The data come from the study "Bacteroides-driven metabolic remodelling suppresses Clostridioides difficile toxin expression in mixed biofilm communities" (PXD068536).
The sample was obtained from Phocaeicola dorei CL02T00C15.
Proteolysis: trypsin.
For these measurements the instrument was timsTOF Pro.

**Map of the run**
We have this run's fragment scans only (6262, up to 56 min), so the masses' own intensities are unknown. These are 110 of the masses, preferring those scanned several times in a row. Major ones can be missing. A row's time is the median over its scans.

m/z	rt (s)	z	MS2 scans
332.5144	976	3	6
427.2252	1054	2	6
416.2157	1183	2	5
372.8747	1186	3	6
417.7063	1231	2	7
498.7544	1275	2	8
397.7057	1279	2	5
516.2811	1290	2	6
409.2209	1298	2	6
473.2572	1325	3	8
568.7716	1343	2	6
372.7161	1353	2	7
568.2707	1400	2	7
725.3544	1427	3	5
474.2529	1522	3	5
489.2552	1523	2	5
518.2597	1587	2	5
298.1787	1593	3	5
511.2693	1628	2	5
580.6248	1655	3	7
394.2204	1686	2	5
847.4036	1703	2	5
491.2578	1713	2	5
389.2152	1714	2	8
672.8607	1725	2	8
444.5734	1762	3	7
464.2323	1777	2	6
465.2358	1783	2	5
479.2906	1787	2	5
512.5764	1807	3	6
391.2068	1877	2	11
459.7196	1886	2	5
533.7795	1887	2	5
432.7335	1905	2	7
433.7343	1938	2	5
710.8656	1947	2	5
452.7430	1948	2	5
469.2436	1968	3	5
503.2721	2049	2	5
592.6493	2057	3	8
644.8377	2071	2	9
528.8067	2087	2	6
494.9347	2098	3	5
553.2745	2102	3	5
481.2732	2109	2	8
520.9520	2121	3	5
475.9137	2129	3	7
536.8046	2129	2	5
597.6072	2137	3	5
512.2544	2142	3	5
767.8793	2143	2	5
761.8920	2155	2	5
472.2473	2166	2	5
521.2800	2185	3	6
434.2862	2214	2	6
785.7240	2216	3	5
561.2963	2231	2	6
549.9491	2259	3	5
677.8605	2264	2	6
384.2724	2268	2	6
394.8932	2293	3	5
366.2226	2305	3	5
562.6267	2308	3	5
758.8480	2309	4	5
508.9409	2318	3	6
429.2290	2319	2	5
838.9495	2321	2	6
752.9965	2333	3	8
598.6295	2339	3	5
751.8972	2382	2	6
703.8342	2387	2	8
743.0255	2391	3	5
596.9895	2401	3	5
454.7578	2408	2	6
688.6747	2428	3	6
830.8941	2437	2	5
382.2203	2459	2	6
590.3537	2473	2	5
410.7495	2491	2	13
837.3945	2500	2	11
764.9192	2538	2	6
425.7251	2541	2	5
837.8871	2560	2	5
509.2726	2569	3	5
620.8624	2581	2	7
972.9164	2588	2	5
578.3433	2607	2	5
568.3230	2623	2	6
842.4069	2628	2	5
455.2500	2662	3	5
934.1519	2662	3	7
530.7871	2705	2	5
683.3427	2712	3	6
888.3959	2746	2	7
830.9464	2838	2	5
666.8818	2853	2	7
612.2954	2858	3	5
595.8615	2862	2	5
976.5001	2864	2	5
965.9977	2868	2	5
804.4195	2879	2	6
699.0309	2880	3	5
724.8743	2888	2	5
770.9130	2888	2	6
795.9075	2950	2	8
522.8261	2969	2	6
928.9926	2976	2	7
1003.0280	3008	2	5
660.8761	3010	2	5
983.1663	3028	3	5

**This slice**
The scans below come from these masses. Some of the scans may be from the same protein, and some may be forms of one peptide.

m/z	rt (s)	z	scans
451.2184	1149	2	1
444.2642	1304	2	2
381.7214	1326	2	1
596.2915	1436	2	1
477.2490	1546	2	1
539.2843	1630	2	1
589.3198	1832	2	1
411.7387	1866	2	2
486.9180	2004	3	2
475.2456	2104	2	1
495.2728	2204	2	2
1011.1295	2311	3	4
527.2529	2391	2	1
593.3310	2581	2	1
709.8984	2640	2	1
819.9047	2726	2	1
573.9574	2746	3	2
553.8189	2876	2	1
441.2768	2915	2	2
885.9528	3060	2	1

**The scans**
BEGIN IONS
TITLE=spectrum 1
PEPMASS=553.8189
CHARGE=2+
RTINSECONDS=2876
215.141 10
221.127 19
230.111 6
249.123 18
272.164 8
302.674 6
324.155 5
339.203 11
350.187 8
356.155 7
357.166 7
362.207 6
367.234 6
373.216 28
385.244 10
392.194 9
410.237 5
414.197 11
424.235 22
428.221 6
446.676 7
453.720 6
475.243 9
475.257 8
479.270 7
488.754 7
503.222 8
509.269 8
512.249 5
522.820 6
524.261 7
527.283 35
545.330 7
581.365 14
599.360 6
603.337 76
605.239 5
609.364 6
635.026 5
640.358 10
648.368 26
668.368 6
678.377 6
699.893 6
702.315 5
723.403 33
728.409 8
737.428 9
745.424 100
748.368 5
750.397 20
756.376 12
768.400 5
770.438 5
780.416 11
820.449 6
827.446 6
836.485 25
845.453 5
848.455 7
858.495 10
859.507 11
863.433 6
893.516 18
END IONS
Interpreted peaks:
648.368 → y6
745.424 → y7 +P
373.216 → y7(2+)
249.123 → b2 +TF
362.207 → b3 +I
221.127 → a2
First choice: TFIPPISGFK
Est. probability: 0.90

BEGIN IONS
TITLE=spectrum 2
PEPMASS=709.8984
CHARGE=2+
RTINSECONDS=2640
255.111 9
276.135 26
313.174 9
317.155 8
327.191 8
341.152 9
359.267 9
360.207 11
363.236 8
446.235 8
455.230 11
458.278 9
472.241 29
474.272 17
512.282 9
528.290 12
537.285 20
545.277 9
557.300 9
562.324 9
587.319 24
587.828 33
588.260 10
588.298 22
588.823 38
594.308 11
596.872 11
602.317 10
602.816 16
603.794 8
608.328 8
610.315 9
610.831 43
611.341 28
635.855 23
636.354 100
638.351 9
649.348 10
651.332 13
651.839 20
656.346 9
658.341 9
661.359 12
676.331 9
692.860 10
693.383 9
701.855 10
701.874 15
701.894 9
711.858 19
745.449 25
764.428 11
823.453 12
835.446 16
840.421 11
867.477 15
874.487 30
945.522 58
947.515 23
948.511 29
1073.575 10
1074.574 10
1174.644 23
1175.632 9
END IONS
Interpreted peaks:
359.267 → y3 +IVK
745.449 → y7
874.487 → y8 +E
945.522 → y9 +A
1073.575 → y10 +Q
537.285 → y10(2+)
610.831 → y11(2+) +F
474.272 → b4
602.317 → y11-NH3(2+)
651.839 → y12-NH3(2+)
528.290 → b5-NH3
656.346 → b6-H2O
1074.574 → y10 M+1
First choice: VVFQAESDALIVK
Est. probability: 0.99

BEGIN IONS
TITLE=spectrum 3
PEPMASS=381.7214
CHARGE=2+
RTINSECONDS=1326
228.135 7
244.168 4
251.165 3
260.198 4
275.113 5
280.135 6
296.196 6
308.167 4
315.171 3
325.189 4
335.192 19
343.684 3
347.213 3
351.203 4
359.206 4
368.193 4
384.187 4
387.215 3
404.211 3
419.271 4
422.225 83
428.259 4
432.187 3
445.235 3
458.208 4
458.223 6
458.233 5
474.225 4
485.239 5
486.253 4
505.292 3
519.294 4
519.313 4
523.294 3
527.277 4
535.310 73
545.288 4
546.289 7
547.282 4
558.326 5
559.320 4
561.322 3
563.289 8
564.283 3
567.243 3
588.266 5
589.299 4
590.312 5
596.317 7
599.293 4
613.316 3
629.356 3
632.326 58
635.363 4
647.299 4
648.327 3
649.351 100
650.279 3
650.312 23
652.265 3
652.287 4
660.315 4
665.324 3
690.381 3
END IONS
Interpreted peaks:
335.192 → y3 +STK
422.225 → y4 +S
535.310 → y5 +I
649.351 → y6 +N
228.135 → b2 +LN
404.211 → y4-H2O
632.326 → y6-NH3
First choice: LNISSTK
Est. probability: 0.98

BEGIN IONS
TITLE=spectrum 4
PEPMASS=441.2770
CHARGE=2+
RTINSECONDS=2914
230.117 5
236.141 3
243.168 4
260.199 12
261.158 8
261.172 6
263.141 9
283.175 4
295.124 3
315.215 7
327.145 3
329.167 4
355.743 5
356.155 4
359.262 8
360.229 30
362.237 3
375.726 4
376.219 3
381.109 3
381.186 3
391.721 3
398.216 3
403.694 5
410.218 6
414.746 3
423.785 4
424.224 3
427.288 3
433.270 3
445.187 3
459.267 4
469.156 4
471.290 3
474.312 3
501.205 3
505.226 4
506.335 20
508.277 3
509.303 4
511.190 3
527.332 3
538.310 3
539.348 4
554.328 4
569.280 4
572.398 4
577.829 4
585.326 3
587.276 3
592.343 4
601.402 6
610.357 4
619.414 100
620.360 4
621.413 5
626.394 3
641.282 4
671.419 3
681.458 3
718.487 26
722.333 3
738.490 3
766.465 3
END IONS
Interpreted peaks:
260.199 → y2 +LK
359.262 → y3 +V
506.335 → y4 +F
619.414 → y5 +I
718.487 → y6 +V
263.141 → b2 +YV
376.219 → b3 +I
243.168 → y2-NH3
261.158 → IF internal
360.229 → VIF internal
First choice: YVIFVLK
Est. probability: 0.99

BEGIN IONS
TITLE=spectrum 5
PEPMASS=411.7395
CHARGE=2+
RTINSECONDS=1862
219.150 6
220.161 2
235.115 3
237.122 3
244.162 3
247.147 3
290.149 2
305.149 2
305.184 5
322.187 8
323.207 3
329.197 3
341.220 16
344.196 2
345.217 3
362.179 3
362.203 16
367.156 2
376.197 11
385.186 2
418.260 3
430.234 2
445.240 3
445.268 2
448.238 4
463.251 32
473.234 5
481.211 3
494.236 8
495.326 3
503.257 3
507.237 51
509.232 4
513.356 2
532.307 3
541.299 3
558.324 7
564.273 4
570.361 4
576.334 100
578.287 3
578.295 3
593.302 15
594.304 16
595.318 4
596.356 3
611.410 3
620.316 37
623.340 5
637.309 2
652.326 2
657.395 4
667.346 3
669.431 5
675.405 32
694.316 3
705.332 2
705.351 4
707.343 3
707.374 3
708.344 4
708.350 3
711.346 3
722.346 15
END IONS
Interpreted peaks:
305.184 → y3 +TGK
362.203 → y4 +G
463.251 → y5 +T
576.334 → y6 +L
675.405 → y7 +V
247.147 → b2 +FV
344.196 → y4-H2O
445.240 → y5-H2O
558.324 → y6-H2O
657.395 → y7-H2O
329.197 → y7-H2O(2+)
219.150 → a2
First choice: FVLTGTGK
Est. probability: 0.99

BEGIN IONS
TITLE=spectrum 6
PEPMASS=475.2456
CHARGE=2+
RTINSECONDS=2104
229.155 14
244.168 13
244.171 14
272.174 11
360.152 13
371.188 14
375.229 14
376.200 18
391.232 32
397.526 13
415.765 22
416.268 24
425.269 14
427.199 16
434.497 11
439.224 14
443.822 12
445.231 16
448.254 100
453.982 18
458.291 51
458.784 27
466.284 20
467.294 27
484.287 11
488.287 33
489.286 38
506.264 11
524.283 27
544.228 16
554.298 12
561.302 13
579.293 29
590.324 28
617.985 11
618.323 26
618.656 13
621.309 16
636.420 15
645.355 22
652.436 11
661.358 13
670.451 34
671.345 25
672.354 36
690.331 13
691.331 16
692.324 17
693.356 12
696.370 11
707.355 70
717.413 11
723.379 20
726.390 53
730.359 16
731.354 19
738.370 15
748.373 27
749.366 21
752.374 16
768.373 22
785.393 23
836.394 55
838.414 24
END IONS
Interpreted peaks:
448.254 → y4
579.293 → y5 +M
707.355 → y6 +Q
836.394 → y7 +E
371.188 → b3 +LEQ
690.331 → y6-NH3
First choice: LEQMPGFK
Est. probability: 0.95

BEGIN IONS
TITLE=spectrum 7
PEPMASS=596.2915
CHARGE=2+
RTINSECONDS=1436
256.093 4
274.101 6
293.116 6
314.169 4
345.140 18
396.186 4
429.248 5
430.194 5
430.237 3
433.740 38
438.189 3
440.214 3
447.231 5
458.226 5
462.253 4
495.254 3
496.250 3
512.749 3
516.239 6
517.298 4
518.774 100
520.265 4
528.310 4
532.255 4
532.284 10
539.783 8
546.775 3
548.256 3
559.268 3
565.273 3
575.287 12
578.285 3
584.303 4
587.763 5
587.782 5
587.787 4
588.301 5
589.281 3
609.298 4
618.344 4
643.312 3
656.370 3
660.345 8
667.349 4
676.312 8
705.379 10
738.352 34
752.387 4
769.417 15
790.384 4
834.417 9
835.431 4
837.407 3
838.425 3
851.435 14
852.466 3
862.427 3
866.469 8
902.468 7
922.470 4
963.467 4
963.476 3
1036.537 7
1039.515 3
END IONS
Interpreted peaks:
517.298 → y5
618.344 → y6 +T
705.379 → y7 +S
834.417 → y8 +E
963.467 → y9 +E
587.782 → p-NH3(2+)
First choice: EVEESTDAALK
Est. probability: 0.90

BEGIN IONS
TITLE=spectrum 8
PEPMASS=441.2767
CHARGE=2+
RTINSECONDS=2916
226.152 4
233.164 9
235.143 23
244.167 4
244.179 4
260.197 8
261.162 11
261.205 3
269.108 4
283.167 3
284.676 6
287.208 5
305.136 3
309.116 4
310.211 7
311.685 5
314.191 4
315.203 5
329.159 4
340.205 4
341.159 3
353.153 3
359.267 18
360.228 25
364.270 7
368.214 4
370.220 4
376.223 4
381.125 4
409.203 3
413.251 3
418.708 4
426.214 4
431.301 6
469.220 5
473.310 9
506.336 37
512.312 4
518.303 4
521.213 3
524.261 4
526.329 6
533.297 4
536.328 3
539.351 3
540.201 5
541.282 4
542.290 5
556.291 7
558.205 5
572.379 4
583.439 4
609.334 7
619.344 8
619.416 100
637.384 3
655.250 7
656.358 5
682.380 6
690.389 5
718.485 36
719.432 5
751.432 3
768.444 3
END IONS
The same precursor as scan 4 and at about the same time. Shared peaks include scan 4's b3, y2, y3, y4, y5 and y6.
Interpreted peaks:
260.197 → y2 +LK
359.267 → y3 +V
506.336 → y4 +F
619.416 → y5 +I
310.211 → y5(2+)
718.485 → y6 +V
376.223 → b3 +YVI
235.143 → a2
233.164 → IF-CO internal
261.162 → IF internal
360.228 → VIF internal
473.310 → IFVL internal
First choice: YVIFVLK
Est. probability: 0.99

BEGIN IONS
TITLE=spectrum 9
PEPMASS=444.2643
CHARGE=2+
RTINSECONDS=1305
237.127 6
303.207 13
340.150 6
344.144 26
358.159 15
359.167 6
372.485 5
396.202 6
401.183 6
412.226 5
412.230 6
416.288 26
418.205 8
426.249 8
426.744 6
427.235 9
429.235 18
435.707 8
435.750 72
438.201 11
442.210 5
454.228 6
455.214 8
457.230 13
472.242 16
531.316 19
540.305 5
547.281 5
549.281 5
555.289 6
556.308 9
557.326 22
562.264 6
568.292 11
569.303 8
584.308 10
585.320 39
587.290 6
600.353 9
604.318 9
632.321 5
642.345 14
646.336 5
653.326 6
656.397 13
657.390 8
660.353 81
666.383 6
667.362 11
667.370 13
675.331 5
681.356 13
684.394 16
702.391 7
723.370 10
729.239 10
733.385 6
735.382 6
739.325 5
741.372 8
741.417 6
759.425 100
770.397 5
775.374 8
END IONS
Interpreted peaks:
303.207 → y3 +VGK
416.288 → y4 +I
531.316 → y5 +D
660.353 → y6 +E
759.425 → y7 +V
472.242 → b4
585.320 → b5 +I
684.394 → b6 +V
741.417 → b7 +G
642.345 → y6-H2O
454.228 → b4-H2O
455.214 → b4-NH3
666.383 → b6-H2O
667.362 → b6-NH3
656.397 → a6
435.750 → p-NH3(2+)
340.150 → EDI-H2O internal
344.144 → VED internal
358.159 → EDI internal
457.230 → VEDI internal
First choice: KVEDIVGK
Est. probability: 0.99

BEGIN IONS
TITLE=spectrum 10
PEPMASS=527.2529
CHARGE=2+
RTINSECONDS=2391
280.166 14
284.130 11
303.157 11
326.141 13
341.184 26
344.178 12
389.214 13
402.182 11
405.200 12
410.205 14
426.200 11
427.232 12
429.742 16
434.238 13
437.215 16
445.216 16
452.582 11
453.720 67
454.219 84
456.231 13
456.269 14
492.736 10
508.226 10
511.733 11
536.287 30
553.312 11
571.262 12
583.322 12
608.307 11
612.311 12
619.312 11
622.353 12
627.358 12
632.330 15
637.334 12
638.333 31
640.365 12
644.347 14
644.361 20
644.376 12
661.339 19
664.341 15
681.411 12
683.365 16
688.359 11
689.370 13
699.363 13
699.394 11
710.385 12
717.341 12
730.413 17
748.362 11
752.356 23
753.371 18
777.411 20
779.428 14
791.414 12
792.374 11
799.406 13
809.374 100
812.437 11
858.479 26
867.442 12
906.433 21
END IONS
Interpreted peaks:
437.215 → y3 +FDR
536.287 → y4 +V
637.334 → y5 +T
752.356 → y6 +D
809.374 → y7 +G
405.200 → y7(2+)
906.433 → y8 +P
453.720 → y8(2+)
619.312 → y5-H2O
First choice: FPGDTVFDR
Est. probability: 0.99

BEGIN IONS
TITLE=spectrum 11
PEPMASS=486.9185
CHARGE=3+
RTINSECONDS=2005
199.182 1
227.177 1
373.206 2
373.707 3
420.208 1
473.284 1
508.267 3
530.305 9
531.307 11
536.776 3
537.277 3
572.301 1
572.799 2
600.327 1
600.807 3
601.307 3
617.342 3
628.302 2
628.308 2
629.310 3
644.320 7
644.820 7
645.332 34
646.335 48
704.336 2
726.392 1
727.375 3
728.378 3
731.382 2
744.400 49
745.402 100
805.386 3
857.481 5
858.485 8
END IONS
Interpreted peaks:
420.208 → y4
704.336 → y6 +HF
805.386 → y7 +T
508.267 → y9(2+) +PI
536.776 → y10(2+) +G
572.301 → y11(2+) +A
600.807 → y12(2+) +G
644.320 → y13(2+) +S
537.277 → y10(2+) M+1
572.799 → y11(2+) M+1
601.307 → y12(2+) M+1
644.820 → y13(2+) M+1
First choice: GISGAGPITHFDASK as its M+1 isotope
Est. probability: 0.90

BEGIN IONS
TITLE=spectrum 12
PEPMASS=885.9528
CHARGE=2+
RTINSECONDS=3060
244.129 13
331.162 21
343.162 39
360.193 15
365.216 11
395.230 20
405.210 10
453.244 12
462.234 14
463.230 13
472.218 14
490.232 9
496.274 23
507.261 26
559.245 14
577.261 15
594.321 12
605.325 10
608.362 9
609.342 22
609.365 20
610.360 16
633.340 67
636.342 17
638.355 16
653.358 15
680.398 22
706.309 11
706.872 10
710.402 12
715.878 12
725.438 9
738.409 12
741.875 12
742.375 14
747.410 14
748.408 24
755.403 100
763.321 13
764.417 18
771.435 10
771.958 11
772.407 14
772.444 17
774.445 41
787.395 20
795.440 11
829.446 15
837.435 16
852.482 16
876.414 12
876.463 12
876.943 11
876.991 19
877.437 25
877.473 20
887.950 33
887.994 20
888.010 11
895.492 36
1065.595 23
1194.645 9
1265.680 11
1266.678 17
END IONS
Interpreted peaks:
395.230 → y3 +FTK
496.274 → y4 +T
609.365 → y5 +I
680.398 → y6 +A
895.492 → y8 +TN
1065.595 → y10 +GI
1194.645 → y11 +E
764.417 → y14(2+) +VFS
343.162 → b3 +ENV
490.232 → b4 +F
577.261 → b5 +S
706.309 → b6 +E
763.321 → b7 +G
876.414 → b8 +I
877.473 → y8-H2O
755.403 → y14-H2O(2+)
472.218 → b4-H2O
559.245 → b5-H2O
462.234 → a4
876.943 → p-H2O(2+)
877.437 → p-NH3(2+)
First choice: ENVFSEGITNAITFTK
Est. probability: 0.99

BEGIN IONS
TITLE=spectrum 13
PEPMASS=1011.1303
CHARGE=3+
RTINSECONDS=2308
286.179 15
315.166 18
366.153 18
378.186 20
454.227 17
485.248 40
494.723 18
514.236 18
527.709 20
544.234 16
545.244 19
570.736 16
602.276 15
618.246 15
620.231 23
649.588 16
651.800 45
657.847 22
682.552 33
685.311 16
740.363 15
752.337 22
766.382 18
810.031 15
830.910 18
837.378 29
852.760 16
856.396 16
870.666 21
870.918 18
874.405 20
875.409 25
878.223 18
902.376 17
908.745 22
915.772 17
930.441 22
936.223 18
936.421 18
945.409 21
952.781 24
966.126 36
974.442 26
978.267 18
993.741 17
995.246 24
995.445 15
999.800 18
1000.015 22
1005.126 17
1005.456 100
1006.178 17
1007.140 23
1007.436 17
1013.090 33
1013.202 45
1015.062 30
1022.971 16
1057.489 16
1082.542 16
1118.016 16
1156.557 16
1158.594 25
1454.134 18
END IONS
Interpreted peaks: no ion series assigned
First choice: none found

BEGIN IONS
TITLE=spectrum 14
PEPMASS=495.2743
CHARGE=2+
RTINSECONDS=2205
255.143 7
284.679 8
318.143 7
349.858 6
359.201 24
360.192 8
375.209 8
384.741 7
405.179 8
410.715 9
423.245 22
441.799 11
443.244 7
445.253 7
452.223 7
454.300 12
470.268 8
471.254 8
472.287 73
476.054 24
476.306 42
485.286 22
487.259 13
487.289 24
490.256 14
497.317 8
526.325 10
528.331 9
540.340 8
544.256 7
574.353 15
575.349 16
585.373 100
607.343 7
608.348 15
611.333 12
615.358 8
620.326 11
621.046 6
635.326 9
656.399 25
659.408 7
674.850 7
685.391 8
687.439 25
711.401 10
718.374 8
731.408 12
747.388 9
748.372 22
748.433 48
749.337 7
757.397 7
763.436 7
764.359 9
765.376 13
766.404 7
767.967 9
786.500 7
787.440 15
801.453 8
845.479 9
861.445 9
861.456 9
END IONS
Interpreted peaks:
359.201 → y3 +SPR
472.287 → y4 +I
585.373 → y5 +L
748.433 → y6 +Y
845.479 → y7 +P
423.245 → y7(2+)
405.179 → b4
718.374 → b7 +LIS
255.143 → y2-NH3
284.679 → y5-NH3(2+)
731.408 → y6-NH3
443.244 → y8-NH3(2+)
318.143 → GPY internal
487.289 → PYLI internal
First choice: SGPYLISPR
Est. probability: 0.50
Next best: SGPYLLSPR - 0.50
I/L variants: identical fragment masses.

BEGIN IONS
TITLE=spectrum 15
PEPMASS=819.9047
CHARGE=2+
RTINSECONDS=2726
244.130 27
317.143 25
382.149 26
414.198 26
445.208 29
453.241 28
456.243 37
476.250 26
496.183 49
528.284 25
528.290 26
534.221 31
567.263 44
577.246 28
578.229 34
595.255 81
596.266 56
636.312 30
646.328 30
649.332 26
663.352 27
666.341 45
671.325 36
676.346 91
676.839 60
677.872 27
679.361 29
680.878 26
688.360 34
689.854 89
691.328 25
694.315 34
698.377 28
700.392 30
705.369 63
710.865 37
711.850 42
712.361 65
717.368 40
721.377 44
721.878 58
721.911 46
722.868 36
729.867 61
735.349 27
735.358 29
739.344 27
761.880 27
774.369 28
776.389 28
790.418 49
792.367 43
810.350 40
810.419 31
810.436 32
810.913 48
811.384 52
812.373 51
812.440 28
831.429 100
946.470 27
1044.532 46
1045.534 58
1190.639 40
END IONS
Interpreted peaks:
831.429 → y7
1044.532 → y9 +VN
710.865 → y12(2+) +YNV
776.389 → y13(2+) +M
382.149 → b3 +SMY
496.183 → b4 +N
595.255 → b5 +V
694.315 → b6 +V
577.246 → b5-H2O
578.229 → b5-NH3
567.263 → a5
811.384 → p-NH3(2+)
476.250 → YNVV internal
1045.534 → y9 M+1
First choice: SMYNVVNPDMIVEK
Est. probability: 0.90

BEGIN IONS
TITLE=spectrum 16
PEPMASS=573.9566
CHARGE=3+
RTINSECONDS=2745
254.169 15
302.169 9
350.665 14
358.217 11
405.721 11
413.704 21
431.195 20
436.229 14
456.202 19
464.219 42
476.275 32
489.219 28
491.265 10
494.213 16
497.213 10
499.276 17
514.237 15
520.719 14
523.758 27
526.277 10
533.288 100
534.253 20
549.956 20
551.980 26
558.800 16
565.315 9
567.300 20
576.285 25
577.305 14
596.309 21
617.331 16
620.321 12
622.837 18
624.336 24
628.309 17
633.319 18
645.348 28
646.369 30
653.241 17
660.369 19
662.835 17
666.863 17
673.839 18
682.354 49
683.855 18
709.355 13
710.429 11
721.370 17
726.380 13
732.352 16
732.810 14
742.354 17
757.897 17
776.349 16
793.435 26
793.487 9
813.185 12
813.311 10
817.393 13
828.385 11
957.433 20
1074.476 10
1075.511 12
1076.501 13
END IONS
Interpreted peaks:
436.229 → y3 +FNR
533.288 → y4 +P
646.369 → y5 +L
793.435 → y6 +F
514.237 → b4
742.354 → b6 +VE
464.219 → b8(2+) +NA
497.213 → b4-NH3
First choice: TFHQVENAFLPFNR
Est. probability: 0.90

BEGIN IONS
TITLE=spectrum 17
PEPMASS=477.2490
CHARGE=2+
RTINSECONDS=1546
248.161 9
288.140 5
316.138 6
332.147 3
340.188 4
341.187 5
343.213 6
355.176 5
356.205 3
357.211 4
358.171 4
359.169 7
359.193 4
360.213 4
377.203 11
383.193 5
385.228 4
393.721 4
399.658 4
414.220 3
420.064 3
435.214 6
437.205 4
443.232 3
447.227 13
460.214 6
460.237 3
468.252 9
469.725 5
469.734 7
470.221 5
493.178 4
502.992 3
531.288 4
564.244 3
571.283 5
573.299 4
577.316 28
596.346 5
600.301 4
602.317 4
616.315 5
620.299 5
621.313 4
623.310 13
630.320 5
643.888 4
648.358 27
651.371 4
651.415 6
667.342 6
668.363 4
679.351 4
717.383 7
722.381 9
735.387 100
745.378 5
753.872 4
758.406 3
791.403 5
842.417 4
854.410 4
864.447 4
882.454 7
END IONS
Interpreted peaks:
248.161 → y2 +TK
377.203 → y3 +E
577.316 → y5 +VT
648.358 → y6 +A
735.387 → y7 +S
882.454 → y8 +F
359.193 → y3-H2O
460.237 → y4-H2O
717.383 → y7-H2O
864.447 → y8-H2O
359.169 → b4-H2O
468.252 → p-H2O(2+)
332.147 → TET internal
First choice: AFSAVTETK
Est. probability: 0.99

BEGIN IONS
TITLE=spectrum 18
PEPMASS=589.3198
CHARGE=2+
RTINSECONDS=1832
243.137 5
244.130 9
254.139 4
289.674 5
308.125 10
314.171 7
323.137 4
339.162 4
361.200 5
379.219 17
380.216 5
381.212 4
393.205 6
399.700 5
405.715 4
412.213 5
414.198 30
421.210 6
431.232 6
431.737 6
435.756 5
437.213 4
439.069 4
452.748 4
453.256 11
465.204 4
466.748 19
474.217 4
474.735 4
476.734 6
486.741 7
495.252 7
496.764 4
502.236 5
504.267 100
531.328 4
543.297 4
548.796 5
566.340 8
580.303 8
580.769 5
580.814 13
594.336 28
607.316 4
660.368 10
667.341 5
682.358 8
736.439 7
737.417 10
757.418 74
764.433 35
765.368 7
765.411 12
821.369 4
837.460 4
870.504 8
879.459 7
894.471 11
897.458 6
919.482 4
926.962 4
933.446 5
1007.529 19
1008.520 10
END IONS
Interpreted peaks:
531.328 → y4
660.368 → y5 +E
757.418 → y6 +P
379.219 → y6(2+)
870.504 → y7 +L
435.756 → y7(2+)
308.125 → b3 +SGY
421.210 → b4 +L
580.303 → p-H2O(2+)
431.232 → GYLP internal
First choice: SGYLPEDIKR
Est. probability: 0.90

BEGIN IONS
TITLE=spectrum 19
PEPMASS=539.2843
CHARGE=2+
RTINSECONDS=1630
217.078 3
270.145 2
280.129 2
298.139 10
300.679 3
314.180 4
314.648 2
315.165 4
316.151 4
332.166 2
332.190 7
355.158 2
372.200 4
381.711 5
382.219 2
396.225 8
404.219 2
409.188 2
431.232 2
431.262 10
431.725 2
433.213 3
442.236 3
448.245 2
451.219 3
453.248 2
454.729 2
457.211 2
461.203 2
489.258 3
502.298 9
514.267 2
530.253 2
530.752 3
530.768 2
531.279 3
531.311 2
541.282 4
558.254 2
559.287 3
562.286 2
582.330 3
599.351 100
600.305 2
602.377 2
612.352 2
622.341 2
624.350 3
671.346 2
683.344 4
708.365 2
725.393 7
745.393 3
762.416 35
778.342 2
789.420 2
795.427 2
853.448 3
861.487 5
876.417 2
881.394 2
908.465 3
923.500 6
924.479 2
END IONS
Interpreted peaks:
332.190 → y3 +QGK
431.262 → y4 +V
502.298 → y5 +A
599.351 → y6 +P
762.416 → y7 +Y
381.711 → y7(2+)
861.487 → y8 +V
316.151 → b3 +ESV
314.180 → y3-H2O
315.165 → y3-NH3
582.330 → y6-NH3
745.393 → y7-NH3
298.139 → b3-H2O
461.203 → b4-H2O
558.254 → b5-H2O
530.768 → p-NH3(2+)
396.225 → PAVQ internal
431.232 → VYPA internal
453.248 → PAVQG internal
First choice: ESVYPAVQGK
Est. probability: 0.99

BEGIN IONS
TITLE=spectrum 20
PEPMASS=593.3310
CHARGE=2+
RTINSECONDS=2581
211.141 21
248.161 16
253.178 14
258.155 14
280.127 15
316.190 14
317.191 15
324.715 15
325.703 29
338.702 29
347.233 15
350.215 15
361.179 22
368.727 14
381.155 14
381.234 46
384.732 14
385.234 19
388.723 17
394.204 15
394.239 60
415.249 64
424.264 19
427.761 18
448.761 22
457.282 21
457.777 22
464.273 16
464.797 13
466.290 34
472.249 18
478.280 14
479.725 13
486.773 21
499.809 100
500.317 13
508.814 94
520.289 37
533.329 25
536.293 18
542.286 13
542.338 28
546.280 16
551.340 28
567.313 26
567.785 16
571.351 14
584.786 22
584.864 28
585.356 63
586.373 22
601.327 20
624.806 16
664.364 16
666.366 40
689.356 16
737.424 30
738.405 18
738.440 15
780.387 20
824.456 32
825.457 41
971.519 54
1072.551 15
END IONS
Interpreted peaks:
248.161 → y2 +TK
347.233 → y3 +V
567.313 → y5 +GY
737.424 → y7 +AV
824.456 → y8 +S
971.519 → y9 +F
1072.551 → y10 +T
601.327 → b6-H2O
First choice: LTFSAVGYVTK
Est. probability: 0.90

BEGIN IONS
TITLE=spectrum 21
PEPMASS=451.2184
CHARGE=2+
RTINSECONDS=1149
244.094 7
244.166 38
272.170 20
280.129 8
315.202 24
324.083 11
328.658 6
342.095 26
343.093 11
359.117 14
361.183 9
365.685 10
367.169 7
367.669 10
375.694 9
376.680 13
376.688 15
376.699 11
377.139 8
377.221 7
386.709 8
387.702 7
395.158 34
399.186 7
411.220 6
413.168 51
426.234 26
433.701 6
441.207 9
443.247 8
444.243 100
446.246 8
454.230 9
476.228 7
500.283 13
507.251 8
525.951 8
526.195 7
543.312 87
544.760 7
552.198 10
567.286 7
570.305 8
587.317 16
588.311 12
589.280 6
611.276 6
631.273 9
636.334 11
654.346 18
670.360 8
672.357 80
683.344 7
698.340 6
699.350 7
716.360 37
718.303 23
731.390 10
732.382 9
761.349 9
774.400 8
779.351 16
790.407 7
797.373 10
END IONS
Interpreted peaks:
244.166 → y2 +PK
315.202 → y3 +A
444.243 → y4 +E
543.312 → y5 +V
672.357 → y6 +E
359.117 → b3 +DNE
426.234 → y4-H2O
654.346 → y6-H2O
342.095 → b3-NH3
244.094 → NE internal
First choice: DNEVEAPK
Est. probability: 0.99

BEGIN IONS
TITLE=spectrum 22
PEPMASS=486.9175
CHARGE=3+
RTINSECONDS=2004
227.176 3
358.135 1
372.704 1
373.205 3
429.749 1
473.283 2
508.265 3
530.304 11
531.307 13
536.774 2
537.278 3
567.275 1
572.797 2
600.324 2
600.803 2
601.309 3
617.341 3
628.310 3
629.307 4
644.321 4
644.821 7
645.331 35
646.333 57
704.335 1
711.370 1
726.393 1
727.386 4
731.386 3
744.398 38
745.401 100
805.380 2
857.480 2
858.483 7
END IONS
Interpreted peaks:
567.275 → y5
704.335 → y6 +H
805.380 → y7 +T
508.265 → y9(2+) +PI
536.774 → y10(2+) +G
600.803 → y12(2+) +GA
644.321 → y13(2+) +S
537.278 → y10(2+) M+1
601.309 → y12(2+) M+1
644.821 → y13(2+) M+1
First choice: GISGAGPITHFDASK as its M+1 isotope
Est. probability: 0.90

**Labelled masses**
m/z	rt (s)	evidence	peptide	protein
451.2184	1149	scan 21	DNEVEAPK	Cell surface protein (A0A5M5ZN80)
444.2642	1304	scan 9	KVEDIVGK	Cell surface protein (A0A5M5ZN80)
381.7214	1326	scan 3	LNISSTK	fabF
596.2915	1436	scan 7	EVEESTDAALK	Cell surface protein (A0A5M5ZN80)
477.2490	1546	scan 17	AFSAVTETK	Cell surface protein (A0A5M5ZN80)
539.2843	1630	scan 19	ESVYPAVQGK	Cell surface protein (A0A5M5ZN80)
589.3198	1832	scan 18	SGYLPEDIKR	RagB/SusD family nutrient uptake outer membrane protein (A0AAX2R0N8)
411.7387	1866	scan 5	FVLTGTGK	rpmI
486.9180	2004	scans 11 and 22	GISGAGPITHFDASK as its M+1 isotope	fabF
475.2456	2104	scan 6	LEQMPGFK	Carboxypeptidase-like regulatory domain-containing protein (A0A0K2HNS7)
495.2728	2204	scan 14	SGPYLISPR (I or L uncertain)	Glycosidase (A0A412ZH55)
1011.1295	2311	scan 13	unknown	-
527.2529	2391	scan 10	FPGDTVFDR	Uncharacterized protein (A0AAX2QZH0)
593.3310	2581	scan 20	LTFSAVGYVTK	Carboxypeptidase-like regulatory domain-containing protein (A0A0K2HNS7)
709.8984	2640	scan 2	VVFQAESDALIVK	SufE family protein (A0A1Y4PR55)
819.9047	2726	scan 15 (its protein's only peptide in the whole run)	SMYNVVNPDMIVEK	leuS (rests on one peptide)
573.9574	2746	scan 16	TFHQVENAFLPFNR	Glycosidase (A0A412ZH55)
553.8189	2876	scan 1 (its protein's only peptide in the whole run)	TFIPPISGFK	DUF3467 domain-containing protein (A0A076J1A5) (rests on one peptide)
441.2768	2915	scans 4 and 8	YVIFVLK	Carboxypeptidase-like regulatory domain-containing protein (A0A0K2HNS7)
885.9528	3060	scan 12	ENVFSEGITNAITFTK	Cell surface protein (A0A5M5ZN80)

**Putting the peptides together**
- Scans 3, 11 and 22: 2 peptides of 3-oxoacyl-[acyl-carrier-protein] synthase 2 (fabF, A0A076J2S5). These scans cover residues 31-45 and 333-339 of its 421 residues.
- Scans 4, 6, 8 and 20: 3 peptides of Carboxypeptidase-like regulatory domain-containing protein (DWW04_01155, A0A0K2HNS7). These scans cover residues 72-82 and 432-446 of its 857 residues.
- Scans 7, 9, 12, 17, 19 and 21: 6 peptides of Cell surface protein (F2Y61_22950, A0A5M5ZN80). These scans cover residues 119-129, 141-148, 180-195, 270-278, 382-391 and 401-408 of its 893 residues.
- Scans 14 and 16: 2 peptides of Glycosidase (DWW04_06740, A0A412ZH55). These scans cover residues 143-156 and 267-275 of its 333 residues.